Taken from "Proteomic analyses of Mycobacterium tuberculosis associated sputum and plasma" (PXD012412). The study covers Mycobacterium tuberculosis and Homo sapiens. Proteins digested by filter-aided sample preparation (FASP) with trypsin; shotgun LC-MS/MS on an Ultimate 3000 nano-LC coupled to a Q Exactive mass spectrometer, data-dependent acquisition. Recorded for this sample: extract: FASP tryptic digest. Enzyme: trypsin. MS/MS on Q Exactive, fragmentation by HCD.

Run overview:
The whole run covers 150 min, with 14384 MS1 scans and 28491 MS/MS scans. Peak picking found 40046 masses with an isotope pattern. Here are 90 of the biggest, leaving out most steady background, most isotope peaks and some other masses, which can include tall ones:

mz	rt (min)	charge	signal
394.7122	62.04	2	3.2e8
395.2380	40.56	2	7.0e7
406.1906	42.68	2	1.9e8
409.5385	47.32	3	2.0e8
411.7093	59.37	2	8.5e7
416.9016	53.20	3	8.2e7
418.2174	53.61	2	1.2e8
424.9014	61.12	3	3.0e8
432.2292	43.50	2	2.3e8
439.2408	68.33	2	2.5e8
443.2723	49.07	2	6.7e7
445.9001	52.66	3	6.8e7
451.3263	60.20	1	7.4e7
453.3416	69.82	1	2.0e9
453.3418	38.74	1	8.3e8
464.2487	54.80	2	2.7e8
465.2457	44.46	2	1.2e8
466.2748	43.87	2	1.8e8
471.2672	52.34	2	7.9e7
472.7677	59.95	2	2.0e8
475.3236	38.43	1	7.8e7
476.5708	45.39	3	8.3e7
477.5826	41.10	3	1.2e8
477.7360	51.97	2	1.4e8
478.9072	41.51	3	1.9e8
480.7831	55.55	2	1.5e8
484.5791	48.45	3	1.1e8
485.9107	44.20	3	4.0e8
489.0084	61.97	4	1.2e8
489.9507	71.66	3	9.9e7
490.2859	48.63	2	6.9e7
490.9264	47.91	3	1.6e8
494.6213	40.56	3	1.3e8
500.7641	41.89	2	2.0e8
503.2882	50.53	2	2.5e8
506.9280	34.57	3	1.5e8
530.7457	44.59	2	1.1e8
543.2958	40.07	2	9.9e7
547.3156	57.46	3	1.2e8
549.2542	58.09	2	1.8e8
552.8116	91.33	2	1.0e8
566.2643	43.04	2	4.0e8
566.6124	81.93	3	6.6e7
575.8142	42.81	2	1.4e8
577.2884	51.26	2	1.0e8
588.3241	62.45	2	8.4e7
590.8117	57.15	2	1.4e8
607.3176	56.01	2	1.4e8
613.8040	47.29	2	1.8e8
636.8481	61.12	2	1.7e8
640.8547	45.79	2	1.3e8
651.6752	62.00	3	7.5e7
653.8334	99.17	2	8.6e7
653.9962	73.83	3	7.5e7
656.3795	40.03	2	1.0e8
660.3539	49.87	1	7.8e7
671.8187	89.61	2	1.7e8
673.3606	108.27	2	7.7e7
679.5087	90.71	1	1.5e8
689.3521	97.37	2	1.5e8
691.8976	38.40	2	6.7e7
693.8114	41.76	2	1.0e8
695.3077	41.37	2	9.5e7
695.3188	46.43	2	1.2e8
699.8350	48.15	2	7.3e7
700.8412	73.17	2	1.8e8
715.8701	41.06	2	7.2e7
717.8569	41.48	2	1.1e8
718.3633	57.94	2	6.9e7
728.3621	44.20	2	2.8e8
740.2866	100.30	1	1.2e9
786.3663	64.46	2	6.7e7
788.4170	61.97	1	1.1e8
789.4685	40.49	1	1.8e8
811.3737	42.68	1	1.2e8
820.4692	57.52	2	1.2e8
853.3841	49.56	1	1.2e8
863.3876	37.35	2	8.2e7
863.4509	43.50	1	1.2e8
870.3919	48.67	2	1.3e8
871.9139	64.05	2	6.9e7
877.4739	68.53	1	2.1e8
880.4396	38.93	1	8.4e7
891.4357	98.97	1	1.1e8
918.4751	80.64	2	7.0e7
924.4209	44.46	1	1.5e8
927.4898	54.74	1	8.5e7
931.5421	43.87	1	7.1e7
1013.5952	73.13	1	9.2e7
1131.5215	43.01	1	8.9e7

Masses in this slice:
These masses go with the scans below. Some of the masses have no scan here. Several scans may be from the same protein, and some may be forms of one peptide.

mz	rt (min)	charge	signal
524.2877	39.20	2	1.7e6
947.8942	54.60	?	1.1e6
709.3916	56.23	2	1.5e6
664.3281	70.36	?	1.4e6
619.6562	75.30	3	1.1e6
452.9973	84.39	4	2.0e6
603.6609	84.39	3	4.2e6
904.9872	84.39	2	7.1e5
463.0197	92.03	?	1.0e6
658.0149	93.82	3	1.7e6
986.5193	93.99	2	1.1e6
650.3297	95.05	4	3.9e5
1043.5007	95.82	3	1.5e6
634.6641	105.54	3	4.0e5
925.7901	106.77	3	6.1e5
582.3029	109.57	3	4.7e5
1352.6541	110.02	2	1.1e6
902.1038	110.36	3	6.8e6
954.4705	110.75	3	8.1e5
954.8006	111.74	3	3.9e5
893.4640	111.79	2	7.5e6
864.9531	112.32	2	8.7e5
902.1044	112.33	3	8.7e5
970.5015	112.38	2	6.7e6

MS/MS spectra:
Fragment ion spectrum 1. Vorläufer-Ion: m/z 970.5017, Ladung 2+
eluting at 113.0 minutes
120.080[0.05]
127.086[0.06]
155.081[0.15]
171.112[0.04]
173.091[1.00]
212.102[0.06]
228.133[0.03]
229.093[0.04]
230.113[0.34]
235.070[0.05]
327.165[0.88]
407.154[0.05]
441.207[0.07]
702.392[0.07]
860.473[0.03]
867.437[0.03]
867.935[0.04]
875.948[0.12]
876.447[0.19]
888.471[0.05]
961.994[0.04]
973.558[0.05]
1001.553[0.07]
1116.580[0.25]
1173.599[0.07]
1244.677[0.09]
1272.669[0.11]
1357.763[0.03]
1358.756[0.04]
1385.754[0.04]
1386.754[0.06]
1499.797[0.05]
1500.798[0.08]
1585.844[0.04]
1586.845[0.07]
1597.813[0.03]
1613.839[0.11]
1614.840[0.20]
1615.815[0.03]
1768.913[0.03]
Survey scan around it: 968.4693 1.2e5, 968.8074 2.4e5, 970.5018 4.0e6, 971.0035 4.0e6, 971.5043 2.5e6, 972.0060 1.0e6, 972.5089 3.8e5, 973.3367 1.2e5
Candidate sequences:
  VALFRDWIDGVLNNPGPG, firm, 99%
Peak assignments: {"y2": 173.091, "y4": 327.165, "y3": 230.113, "b9": 1116.580, "b14 iso1": 1614.840, "y16-H2O++": 876.447, "y2-H2O": 155.081, "b16-NH3++": 875.948, "b11": 1272.669, "b14": 1613.839, "a11": 1244.677, "b13 iso1": 1500.798, "b10": 1173.599, "b6": 702.392, "a14 iso1": 1586.845, "b8": 1001.553, "y5": 441.207, "b12 iso1": 1386.754, "y3-H2O": 212.102, "b13": 1499.797, "a8": 973.558, "F immonium": 120.080, "b7": 888.471, "a12 iso1": 1358.756, "internal NN": 229.093, "precursor-NH3++": 961.994, "a14": 1585.844, "b12": 1385.754, "b2": 171.112, "internal LN": 228.133, "a12": 1357.763, "a7": 860.473}

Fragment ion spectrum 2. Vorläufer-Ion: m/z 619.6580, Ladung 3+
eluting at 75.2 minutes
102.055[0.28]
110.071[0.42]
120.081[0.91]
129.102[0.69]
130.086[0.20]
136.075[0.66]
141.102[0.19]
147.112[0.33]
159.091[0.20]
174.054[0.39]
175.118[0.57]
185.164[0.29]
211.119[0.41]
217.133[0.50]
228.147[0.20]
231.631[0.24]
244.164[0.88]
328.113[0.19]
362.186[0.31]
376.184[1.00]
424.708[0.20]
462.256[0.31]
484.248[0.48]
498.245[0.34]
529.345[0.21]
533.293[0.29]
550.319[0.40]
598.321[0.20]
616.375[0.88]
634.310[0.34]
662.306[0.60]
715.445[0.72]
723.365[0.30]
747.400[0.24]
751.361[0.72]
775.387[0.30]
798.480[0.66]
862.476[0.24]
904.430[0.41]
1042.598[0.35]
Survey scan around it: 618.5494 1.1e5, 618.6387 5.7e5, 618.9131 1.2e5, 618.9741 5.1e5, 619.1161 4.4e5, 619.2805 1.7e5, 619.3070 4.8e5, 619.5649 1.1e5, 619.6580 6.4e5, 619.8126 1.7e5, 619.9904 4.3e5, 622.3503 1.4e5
Candidate sequences:
  ARPHAW[Dioxidation]PFM[Oxidation]VSLQLR, good, 90%
Peak assignments: {"b6++": 376.184, "F immonium": 120.081, "y5": 616.375, "b6": 751.361, "y6": 715.445, "y7-CH4SO": 798.480, "y1": 175.118, "H immonium": 110.071, "b2-NH3": 211.119, "y9-CH4SO": 1042.598, "b8++": 498.245, "b4": 462.256, "a6": 723.365, "b5": 533.293, "b4++": 231.631, "y7": 862.476, "y4": 529.345, "b7++": 424.708, "b2": 228.147, "precursor-CH4SO+++": 598.321, "W immonium": 159.091}

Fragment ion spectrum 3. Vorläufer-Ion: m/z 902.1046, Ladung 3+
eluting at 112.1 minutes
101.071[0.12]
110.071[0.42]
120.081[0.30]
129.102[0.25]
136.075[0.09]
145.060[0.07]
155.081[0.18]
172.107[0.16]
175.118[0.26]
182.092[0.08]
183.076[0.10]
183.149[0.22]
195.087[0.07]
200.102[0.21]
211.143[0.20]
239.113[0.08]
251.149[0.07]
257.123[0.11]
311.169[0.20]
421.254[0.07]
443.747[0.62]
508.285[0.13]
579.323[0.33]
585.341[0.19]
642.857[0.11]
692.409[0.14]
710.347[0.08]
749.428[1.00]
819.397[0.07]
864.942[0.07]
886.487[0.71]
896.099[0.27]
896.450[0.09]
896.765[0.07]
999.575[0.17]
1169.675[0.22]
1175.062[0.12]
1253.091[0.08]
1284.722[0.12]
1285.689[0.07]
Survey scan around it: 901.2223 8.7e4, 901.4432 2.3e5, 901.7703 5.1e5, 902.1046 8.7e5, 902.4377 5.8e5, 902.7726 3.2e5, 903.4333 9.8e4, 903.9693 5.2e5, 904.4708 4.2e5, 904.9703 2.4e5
Candidate sequences:
  QAGVCFGDSGSPLVCNGLIHGIASFVR, good, 90%
Peak assignments: {"y7": 749.428, "y8": 886.487, "y8++": 443.747, "H immonium": 110.071, "y5": 579.323, "F immonium": 120.081, "y1": 175.118, "y11": 1169.675, "internal PL-CO": 183.149, "b2": 200.102, "internal PL": 211.143, "y11++": 585.341, "y9": 999.575, "a2": 172.107, "y6": 692.409, "y4": 508.285, "a1": 101.071, "b3": 257.123, "b2-NH3": 183.076, "b2-H2O": 182.092, "b3-H2O": 239.113, "internal IH": 251.149, "internal HG": 195.087, "y3": 421.254, "internal SG": 145.060}

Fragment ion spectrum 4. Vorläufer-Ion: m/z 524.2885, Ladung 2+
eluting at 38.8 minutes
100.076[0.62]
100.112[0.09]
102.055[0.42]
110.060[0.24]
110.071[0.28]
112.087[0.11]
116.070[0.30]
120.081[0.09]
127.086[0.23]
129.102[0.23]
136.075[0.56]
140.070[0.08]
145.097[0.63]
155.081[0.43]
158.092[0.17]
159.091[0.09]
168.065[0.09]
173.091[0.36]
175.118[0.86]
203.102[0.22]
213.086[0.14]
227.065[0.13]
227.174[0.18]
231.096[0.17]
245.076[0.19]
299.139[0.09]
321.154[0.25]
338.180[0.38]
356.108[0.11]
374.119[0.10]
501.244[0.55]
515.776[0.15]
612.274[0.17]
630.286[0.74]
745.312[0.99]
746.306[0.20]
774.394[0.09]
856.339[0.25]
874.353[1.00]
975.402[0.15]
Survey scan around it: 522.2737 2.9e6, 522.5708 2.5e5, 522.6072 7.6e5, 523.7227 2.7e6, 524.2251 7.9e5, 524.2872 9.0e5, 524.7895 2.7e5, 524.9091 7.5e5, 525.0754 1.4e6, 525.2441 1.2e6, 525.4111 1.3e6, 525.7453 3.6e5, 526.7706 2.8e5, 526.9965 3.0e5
Candidate sequences:
  RSNVCTLVR, good, 90%
Peak assignments: {"y1": 175.118, "y1-NH3": 158.092, "precursor-NH3++": 515.776, "R-NH3 immonium": 112.087, "b7": 774.394}
Apparently also in the isolation window: ATEDEYYR [z=2] - b2 173.091, y2 338.180, y3 501.244, y4 630.286, y5 745.312, y6 874.353, y7 975.402

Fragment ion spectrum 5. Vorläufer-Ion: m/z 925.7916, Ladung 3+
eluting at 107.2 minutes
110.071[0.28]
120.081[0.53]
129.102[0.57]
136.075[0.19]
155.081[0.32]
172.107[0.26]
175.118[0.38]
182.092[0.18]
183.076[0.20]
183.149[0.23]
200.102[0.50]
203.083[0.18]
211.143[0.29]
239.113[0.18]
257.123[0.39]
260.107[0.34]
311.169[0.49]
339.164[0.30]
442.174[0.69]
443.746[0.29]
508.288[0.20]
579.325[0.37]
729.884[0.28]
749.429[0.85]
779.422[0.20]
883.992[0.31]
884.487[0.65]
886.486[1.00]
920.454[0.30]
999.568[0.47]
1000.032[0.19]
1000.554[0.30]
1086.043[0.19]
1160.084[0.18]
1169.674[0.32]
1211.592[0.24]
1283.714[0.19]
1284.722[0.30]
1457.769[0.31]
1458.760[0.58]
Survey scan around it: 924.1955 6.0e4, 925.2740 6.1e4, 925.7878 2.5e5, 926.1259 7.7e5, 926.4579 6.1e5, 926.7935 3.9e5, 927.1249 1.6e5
Candidate sequences:
  QAGVCFGDSGSPLVC[Propionamide]NGLIHGIASFVR, tentative, 40%
Peak assignments: {"y8": 886.486, "y7": 749.429, "b5-NH3": 442.174, "F immonium": 120.081, "b2": 200.102, "y9": 999.568, "b3": 257.123, "y1": 175.118, "y5": 579.325, "internal GVC": 260.107, "y11": 1169.674, "y13": 1457.769, "y16++": 883.992, "b4-NH3": 339.164, "y12 iso1": 1284.722, "internal PL": 211.143, "y8++": 443.746, "H immonium": 110.071, "a2": 172.107, "internal PL-CO": 183.149, "b2-NH3": 183.076, "y4": 508.288, "y12": 1283.714, "b3-H2O": 239.113, "b2-H2O": 182.092, "internal VC": 203.083}

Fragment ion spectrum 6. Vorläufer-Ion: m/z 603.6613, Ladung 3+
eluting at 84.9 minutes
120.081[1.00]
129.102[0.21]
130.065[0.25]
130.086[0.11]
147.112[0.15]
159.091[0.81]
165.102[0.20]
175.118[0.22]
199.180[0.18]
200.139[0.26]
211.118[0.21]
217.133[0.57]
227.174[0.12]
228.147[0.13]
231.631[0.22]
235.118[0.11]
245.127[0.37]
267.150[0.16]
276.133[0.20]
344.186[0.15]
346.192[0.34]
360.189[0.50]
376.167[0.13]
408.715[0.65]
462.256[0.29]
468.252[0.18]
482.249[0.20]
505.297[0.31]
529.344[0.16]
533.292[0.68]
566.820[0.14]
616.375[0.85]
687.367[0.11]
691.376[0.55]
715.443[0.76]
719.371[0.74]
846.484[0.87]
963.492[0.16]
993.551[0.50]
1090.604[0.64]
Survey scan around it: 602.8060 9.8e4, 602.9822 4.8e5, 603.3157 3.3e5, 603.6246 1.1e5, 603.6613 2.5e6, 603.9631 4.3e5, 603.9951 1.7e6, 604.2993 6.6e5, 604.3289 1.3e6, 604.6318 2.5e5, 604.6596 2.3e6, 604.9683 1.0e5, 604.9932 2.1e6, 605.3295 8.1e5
Relative to scan 2, this peptide measures about 47.99 Da lighter. Shared peaks include that scan's b2, b4, b4++, b5, y1, y4, y5 and y6.
Candidate sequences:
  ARPHAWPFMVSLQLR, firm, 99%
Peak assignments: {"F immonium": 120.081, "y7": 846.484, "y5": 616.375, "W immonium": 159.091, "y6": 715.443, "b6": 719.371, "b5": 533.292, "b7++": 408.715, "y9": 1090.604, "internal PF-CO": 217.133, "a6": 691.376, "y8": 993.551, "b6++": 360.189, "internal PF": 245.127, "a5": 505.297, "b4": 462.256, "b4++": 231.631, "y1": 175.118, "b2-NH3": 211.118, "b8++": 482.249, "b8": 963.492, "y4": 529.344, "b5++": 267.150, "b2": 228.147, "internal PFM": 376.167, "internal PH": 235.118}

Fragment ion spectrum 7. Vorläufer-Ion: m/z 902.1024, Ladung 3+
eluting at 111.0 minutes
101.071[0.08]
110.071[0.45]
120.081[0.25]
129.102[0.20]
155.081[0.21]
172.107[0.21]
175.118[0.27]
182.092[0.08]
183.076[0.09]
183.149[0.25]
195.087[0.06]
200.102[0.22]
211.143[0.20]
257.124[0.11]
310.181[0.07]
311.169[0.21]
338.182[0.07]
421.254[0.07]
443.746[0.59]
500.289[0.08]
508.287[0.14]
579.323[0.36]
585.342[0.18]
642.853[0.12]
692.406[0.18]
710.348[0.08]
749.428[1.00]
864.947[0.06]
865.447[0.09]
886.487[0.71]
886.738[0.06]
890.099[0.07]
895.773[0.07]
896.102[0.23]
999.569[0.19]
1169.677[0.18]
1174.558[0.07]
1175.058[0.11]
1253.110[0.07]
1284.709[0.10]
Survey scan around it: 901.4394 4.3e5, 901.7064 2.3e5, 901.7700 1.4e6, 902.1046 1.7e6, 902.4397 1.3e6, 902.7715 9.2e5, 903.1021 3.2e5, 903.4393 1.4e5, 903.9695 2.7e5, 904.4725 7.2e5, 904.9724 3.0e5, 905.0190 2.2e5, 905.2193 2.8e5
The same precursor as scan 3. Shared peaks include scan 3's y5, y6, y7, y8, y8++, y9, y11 and y11++.
Candidate sequences:
  QAGVCFGDSGSPLVCNGLIHGIASFVR, good, 90%
Peak assignments: {"y7": 749.428, "y8": 886.487, "y8++": 443.746, "H immonium": 110.071, "y5": 579.323, "y1": 175.118, "internal PL-CO": 183.149, "F immonium": 120.081, "precursor-H2O+++": 896.102, "b2": 200.102, "a2": 172.107, "internal PL": 211.143, "y9": 999.569, "y11": 1169.677, "y6": 692.406, "y11++": 585.342, "y4": 508.287, "b3": 257.124, "b2-NH3": 183.076, "a1": 101.071, "y9++": 500.289, "b2-H2O": 182.092, "y25++": 1253.110, "y3": 421.254, "b4-H2O": 338.182, "internal HG": 195.087}

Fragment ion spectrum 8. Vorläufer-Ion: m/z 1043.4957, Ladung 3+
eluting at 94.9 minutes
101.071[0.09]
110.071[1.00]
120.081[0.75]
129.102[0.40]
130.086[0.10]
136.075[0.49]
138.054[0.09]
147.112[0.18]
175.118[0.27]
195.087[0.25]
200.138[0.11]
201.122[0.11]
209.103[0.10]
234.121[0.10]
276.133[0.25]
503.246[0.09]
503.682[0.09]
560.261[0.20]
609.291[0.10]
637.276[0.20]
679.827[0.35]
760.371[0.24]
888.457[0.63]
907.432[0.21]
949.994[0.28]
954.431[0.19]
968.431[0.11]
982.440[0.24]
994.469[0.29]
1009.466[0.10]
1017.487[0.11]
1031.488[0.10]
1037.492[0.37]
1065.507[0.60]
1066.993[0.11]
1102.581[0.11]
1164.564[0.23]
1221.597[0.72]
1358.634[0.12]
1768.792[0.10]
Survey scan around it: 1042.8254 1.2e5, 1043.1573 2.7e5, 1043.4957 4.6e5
Candidate sequences:
  RGGICNGDGGTPLVCEGLAHGVASFSLGPC[Propionamide]GR, speculative, 35%
Peak assignments: {"H immonium": 110.071, "F immonium": 120.081, "y12": 1221.597, "y10": 1065.507, "precursor-H2O+++": 1037.492, "y13++": 679.827, "y9": 994.469, "y1": 175.118, "y3-NH3++": 195.087, "y7": 760.371, "y11": 1164.564, "y8": 907.432, "y5": 560.261, "b20++": 954.431, "y13": 1358.634, "internal SL": 201.122, "internal AH": 209.103, "y4": 503.246}

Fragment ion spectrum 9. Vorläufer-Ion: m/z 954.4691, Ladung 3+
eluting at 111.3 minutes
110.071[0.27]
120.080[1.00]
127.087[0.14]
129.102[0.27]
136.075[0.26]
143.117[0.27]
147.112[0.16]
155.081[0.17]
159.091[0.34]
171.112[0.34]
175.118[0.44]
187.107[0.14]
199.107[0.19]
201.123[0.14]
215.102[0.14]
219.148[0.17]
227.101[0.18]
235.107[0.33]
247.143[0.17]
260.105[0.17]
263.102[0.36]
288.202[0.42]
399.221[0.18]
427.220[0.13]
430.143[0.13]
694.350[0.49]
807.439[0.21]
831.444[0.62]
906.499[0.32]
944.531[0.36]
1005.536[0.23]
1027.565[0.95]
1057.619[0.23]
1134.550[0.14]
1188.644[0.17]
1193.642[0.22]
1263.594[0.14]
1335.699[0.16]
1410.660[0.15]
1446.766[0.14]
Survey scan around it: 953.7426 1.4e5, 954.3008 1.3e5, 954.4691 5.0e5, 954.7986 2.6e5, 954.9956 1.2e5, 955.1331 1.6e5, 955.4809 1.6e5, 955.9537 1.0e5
Candidate sequences:
  FVMTAASCFQSQNPGVSTVVLGAYDLR, good, 90%
Peak assignments: {"F immonium": 120.080, "y6": 694.350, "y1": 175.118, "y2": 288.202, "y8": 906.499, "Y immonium": 136.075, "y11": 1193.642, "y7": 807.439, "a2": 219.148, "b2": 247.143}

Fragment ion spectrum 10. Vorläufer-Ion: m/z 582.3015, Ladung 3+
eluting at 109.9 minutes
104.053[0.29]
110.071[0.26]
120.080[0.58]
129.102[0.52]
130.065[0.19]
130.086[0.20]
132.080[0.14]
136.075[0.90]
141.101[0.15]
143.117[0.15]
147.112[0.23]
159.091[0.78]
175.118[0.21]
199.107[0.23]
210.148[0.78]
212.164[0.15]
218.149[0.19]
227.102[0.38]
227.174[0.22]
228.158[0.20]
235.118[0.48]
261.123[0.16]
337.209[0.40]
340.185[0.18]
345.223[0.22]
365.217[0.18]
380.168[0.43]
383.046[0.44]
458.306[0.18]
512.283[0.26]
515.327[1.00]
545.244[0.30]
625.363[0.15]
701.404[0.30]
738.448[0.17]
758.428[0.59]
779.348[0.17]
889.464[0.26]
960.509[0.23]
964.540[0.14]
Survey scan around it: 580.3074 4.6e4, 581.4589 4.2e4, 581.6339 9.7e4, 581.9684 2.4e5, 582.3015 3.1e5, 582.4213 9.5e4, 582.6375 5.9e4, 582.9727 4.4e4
Candidate sequences:
  LGNGVQCLAMGWGLLGR, firm, 99%
Peak assignments: {"y5": 515.327, "W immonium": 159.091, "y7": 758.428, "y6": 701.404, "M immonium": 104.053, "y8": 889.464, "y9": 960.509, "y3": 345.223, "y1": 175.118, "y4": 458.306, "a2": 143.117}
Apparently also in the isolation window: HPYFYAPELLFFAK [z=3] - y1 147.112, y2 218.149, b2 235.118, y3 365.217, y4 512.283, b4 545.244, y5 625.363, y6 738.448, b6 779.348, y8 964.540

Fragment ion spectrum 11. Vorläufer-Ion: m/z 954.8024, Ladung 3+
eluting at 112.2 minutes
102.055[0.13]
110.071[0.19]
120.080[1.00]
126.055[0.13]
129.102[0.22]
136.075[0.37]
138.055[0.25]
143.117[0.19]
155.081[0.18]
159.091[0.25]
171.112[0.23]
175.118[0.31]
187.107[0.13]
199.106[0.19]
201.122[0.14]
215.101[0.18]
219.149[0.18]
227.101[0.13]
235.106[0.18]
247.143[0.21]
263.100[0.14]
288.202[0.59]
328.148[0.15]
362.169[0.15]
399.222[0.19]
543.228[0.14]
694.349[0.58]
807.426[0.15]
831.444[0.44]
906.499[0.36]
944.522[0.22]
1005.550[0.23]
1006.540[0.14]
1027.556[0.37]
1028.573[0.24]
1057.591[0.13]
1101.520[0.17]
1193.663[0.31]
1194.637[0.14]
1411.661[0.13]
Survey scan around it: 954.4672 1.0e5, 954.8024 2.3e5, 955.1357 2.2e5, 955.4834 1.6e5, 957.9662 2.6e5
Candidate sequences:
  FVMTAASCFQSQNPGVSTVVLGAYDLR with an M+1 precursor, good, 90%
Peak assignments: {"F immonium": 120.080, "y2": 288.202, "y6": 694.349, "Y immonium": 136.075, "y8": 906.499, "y1": 175.118, "internal LG": 171.112, "b2": 247.143, "internal LG-CO": 143.117, "internal PG": 155.081, "a2": 219.149, "internal AY": 235.106, "y7": 807.426, "internal TV": 201.122, "internal VS": 187.107}

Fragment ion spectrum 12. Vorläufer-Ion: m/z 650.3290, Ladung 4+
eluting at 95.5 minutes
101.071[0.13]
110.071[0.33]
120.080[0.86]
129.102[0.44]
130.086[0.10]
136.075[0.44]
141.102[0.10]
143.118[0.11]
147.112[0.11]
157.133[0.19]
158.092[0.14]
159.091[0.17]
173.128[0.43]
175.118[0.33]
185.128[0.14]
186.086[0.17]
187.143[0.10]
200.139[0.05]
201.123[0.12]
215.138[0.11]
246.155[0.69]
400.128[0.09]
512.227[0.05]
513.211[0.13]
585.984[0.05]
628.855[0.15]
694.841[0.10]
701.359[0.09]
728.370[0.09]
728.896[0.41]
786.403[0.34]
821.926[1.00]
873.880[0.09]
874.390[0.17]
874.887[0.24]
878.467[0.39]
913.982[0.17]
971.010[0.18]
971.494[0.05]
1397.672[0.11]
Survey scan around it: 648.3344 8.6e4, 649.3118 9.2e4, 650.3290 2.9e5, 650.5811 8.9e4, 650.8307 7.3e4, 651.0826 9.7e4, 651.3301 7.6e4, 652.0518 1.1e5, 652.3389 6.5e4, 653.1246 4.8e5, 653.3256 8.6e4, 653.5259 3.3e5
Candidate sequences:
  QCANLQNAIADAEQRGELALKDAR, good, 90%
Peak assignments: {"y15++": 821.926, "y2": 246.155, "y13++": 728.896, "y16++": 878.467, "y14++": 786.403, "y1": 175.118, "internal AI-CO": 157.133, "y18++": 971.010, "y17++": 913.982, "internal AN": 186.086, "y11++": 628.855, "y1-NH3": 158.092, "internal AI": 185.128, "b5-NH3": 513.211, "a1": 101.071, "b4-NH3": 400.128, "y16+++": 585.984, "b5-H2O": 512.227}

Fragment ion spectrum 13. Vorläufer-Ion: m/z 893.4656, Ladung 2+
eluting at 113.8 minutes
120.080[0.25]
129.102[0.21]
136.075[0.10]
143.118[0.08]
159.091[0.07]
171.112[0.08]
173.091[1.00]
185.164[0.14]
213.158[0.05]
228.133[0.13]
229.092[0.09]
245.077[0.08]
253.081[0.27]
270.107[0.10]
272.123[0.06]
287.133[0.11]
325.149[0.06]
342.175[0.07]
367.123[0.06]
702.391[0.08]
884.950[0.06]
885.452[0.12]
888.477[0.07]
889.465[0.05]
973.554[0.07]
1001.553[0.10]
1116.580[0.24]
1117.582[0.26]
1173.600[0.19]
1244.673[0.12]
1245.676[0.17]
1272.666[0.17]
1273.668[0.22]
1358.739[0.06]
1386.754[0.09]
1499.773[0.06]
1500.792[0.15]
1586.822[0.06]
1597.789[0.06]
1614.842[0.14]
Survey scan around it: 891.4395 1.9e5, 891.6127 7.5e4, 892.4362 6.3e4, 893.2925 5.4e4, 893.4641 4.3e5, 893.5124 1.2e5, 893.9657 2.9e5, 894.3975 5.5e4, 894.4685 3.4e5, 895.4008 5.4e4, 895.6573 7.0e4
Compared with scan 1, this peptide measures about 154.07 Da lighter. The peaks in common include scan 1's b2, b6, b7, b8, b9, b10, b11 and y2. Shifted by that mass: that scan's y5 to 287.133 (y3 here).
Candidate sequences:
  VALFRDWIDGVLNNPG, firm, 99%
Peak assignments: {"y2": 173.091, "b9 iso1": 1117.582, "F immonium": 120.080, "b9": 1116.580, "b11 iso1": 1273.668, "b10": 1173.600, "a11 iso1": 1245.676, "b11": 1272.666, "internal VL-CO": 185.164, "internal LN": 228.133, "a11": 1244.673, "precursor-NH3++ iso1": 885.452, "y3": 287.133, "b8": 1001.553, "y3-NH3": 270.107, "internal NN": 229.092, "b2": 171.112, "b6": 702.391, "a2": 143.118, "b7": 888.477, "a8": 973.554, "internal LNN": 342.175, "W immonium": 159.091, "internal DGV": 272.123, "precursor-NH3++": 884.950, "internal VL": 213.158}

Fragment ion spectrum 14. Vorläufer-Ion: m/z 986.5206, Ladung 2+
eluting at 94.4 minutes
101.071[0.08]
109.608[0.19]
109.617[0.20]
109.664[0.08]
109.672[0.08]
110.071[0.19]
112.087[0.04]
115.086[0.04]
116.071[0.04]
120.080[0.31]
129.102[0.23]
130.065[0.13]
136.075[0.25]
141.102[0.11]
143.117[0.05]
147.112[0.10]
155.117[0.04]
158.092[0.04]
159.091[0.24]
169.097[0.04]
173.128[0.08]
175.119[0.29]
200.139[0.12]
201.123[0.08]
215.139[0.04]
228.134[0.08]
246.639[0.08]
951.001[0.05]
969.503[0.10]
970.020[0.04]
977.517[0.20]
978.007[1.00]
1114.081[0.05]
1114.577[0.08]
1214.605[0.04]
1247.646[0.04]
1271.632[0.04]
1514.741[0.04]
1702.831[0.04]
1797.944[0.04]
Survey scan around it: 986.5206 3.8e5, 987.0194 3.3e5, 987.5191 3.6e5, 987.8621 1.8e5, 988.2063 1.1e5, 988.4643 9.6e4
Candidate sequences:
  RLGNGVQC[Propionamide]LAMGWGLLGR, speculative, 35%
Peak assignments: {"precursor-NH3++": 978.007, "y1": 175.119, "W immonium": 159.091, "precursor-H2O++": 977.517, "internal VQ-CO": 200.139, "Q immonium": 101.071, "internal VQ": 228.134, "y1-NH3": 158.092, "b12": 1271.632, "y11": 1247.646, "b14": 1514.741, "R-NH3 immonium": 112.087, "b17": 1797.944, "y16": 1702.831, "b11": 1214.605}

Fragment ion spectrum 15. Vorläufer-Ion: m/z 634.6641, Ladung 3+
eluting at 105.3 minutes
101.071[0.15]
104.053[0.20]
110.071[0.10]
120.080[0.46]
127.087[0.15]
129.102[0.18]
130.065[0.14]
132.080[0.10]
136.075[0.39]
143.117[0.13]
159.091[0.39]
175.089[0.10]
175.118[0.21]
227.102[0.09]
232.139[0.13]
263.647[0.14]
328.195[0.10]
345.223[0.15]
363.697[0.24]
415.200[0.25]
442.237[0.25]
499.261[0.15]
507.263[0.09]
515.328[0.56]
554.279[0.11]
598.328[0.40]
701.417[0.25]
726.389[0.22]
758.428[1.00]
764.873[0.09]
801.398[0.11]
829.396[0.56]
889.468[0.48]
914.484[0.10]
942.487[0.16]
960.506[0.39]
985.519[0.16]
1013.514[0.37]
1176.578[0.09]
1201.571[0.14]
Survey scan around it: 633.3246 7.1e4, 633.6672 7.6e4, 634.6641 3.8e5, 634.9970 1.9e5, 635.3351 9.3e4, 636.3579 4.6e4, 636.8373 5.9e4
Relative to scan 10, the neutral mass is about 157.09 Da heavier. The peaks in common include that scan's y1, y3, y5, y7, y8 and y9.
Candidate sequences:
  RLGN[Deamidated]GVQCLAMGWGLLGR, good, 90%
Peak assignments: {"y7": 758.428, "y5": 515.328, "b8": 829.396, "y8": 889.468, "b6": 598.328, "W immonium": 159.091, "y9": 960.506, "b10": 1013.514, "b8++": 415.200, "b4": 442.237, "b7++": 363.697, "b7": 726.389, "y1": 175.118, "M immonium": 104.053, "a10": 985.519, "b9": 942.487, "b2-NH3++": 127.087, "Q immonium": 101.071, "b5": 499.261, "y3": 345.223, "b12": 1201.571, "y2": 232.139, "a8": 801.398, "a9": 914.484, "y3-NH3": 328.195, "b10++": 507.263}

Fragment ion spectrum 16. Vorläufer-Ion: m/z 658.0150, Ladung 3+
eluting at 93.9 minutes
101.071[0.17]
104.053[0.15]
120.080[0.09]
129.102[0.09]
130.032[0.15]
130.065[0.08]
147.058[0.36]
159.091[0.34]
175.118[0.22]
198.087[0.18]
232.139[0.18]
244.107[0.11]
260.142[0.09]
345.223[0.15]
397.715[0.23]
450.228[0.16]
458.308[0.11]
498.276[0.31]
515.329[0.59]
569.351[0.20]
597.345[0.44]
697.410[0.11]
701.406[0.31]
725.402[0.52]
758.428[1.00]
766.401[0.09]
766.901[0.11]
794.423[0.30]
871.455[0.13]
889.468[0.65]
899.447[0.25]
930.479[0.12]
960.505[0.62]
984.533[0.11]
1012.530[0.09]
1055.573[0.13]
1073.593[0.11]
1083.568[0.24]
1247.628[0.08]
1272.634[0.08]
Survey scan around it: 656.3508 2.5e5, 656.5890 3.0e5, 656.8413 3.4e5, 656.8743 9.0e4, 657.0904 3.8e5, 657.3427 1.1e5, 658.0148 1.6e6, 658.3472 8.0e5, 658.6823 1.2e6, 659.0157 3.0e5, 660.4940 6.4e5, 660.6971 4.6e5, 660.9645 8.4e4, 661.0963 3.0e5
Against scan 15, this peptide measures about 70.05 Da heavier. The peaks in common include that scan's y1, y2, y3, y5, y7, y8 and y9. Moved by the same mass, divided by the ion's charge: scan 15's b8 to 899.447, b8++ to 450.228, b9 to 1012.530, b10 to 1083.568.
Candidate sequences:
  RLGNGVQC[Propionamide]LAMGWGLLGR, good, 90%
Peak assignments: {"y7": 758.428, "y8": 889.468, "y9": 960.505, "y5": 515.329, "b7": 725.402, "b6": 597.345, "W immonium": 159.091, "b5": 498.276, "y6": 701.406, "b8": 899.447, "b10": 1083.568, "y1": 175.118, "a6": 569.351, "y2": 232.139, "Q immonium": 101.071, "b8++": 450.228, "M immonium": 104.053, "y3": 345.223, "a8": 871.455, "a10": 1055.573, "a9": 984.533, "y10": 1073.593, "y14++ iso1": 766.901, "a7": 697.410, "internal GW": 244.107, "y4": 458.308, "b9": 1012.530, "y14++": 766.401, "y11": 1247.628}

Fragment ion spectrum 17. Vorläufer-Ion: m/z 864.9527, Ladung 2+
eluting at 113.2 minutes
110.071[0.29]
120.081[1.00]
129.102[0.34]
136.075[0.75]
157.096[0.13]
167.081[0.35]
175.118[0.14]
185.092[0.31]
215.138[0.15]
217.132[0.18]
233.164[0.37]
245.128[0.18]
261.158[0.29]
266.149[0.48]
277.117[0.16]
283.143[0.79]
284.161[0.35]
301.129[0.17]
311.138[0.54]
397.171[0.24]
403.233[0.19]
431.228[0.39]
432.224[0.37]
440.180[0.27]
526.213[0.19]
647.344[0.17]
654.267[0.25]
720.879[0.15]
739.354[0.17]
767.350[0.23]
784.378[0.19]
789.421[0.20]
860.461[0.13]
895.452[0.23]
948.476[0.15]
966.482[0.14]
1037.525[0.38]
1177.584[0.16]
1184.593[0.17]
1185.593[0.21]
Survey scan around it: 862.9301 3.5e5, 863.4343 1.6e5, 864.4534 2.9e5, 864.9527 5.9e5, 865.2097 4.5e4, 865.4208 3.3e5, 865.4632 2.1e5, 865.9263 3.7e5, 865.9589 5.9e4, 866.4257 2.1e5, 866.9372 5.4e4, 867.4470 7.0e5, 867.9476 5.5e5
Candidate sequences:
  VALFRDWIDGVLNNP, tentative, 55%
Peak assignments: {"F immonium": 120.081}

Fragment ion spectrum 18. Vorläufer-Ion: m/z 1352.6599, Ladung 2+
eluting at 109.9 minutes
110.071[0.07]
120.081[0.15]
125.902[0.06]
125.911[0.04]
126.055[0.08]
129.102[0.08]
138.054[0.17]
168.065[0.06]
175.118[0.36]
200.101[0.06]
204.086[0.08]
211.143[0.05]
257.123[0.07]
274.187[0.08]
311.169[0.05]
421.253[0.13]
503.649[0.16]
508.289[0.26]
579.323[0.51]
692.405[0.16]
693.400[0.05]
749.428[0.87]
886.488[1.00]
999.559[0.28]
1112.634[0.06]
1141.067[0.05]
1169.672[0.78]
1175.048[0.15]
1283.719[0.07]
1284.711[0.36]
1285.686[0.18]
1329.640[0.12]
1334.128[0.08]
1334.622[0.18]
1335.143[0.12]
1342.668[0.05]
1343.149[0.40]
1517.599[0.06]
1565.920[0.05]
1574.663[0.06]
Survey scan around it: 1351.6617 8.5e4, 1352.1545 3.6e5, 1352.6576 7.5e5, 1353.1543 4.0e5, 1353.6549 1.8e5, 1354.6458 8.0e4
The same neutral mass as scan 3, at another charge, but 2 min earlier. The peaks in common include that scan's y3, y4, y5, y6, y7, y8, y9 and y11.
Candidate sequences:
  QAGVCFGDSGSPLVCNGLIHGIASFVR, firm, 99%
Peak assignments: {"y8": 886.488, "y7": 749.428, "y11": 1169.672, "y5": 579.323, "y1": 175.118, "y9": 999.559, "y4": 508.289, "y6": 692.405, "F immonium": 120.081, "y3": 421.253, "y2": 274.187, "H immonium": 110.071, "b3": 257.123, "y12": 1283.719, "b2": 200.101, "b17-H2O": 1574.663, "internal PL": 211.143}

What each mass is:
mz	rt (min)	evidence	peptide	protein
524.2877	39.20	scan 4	RSNVCTLVR	ELANE
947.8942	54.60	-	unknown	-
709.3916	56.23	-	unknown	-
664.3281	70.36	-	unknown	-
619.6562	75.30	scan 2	ARPHAW[Dioxidation]PFM[Oxidation]VSLQLR	ELANE
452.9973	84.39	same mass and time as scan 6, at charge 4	ARPHAWPFMVSLQLR	ELANE
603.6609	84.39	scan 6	ARPHAWPFMVSLQLR	ELANE
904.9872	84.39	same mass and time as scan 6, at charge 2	ARPHAWPFMVSLQLR	ELANE
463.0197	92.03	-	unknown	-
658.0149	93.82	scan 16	RLGNGVQC[Propionamide]LAMGWGLLGR	ELANE
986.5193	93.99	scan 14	RLGNGVQC[Propionamide]LAMGWGLLGR (only a guess)	ELANE, if the peptide is right
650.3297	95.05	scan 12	QCANLQNAIADAEQRGELALKDAR	KRT5 (or a close relative), a contaminant
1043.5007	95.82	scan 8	RGGICNGDGGTPLVCEGLAHGVASFSLGPC[Propionamide]GR (only a guess)	AZU1, if the peptide is right
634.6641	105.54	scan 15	RLGN[Deamidated]GVQCLAMGWGLLGR	ELANE
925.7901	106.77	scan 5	QAGVCFGDSGSPLVC[Propionamide]NGLIHGIASFVR (only a guess)	ELANE, if the peptide is right
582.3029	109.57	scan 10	LGNGVQCLAMGWGLLGR	ELANE
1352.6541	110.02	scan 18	QAGVCFGDSGSPLVCNGLIHGIASFVR	ELANE
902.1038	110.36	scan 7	QAGVCFGDSGSPLVCNGLIHGIASFVR	ELANE
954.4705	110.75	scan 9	FVMTAASCFQSQNPGVSTVVLGAYDLR	AZU1
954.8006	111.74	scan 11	FVMTAASCFQSQNPGVSTVVLGAYDLR with an M+1 precursor	AZU1
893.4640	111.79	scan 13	VALFRDWIDGVLNNPG	AZU1
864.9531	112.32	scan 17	VALFRDWIDGVLNNP (uncertain)	AZU1, if the peptide is right
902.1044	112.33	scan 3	QAGVCFGDSGSPLVCNGLIHGIASFVR	ELANE
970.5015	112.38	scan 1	VALFRDWIDGVLNNPGPG	AZU1

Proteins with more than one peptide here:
- Scans 1, 9, 11 and 13: 3 peptides of Azurocidin (AZU1, P20160). These scans cover residues 61-87 and 232-249 of its 251 residues. Scans 8 and 17 may belong here too.
- Scans 2, 3, 4, 6, 7, 10, 15, 16 and 18: 5 peptides of Neutrophil elastase (ELANE, P08246). These scans cover residues 36-50, 144-161, 183-191 and 194-220 of its 267 residues. Scans 5 and 14 may belong here too.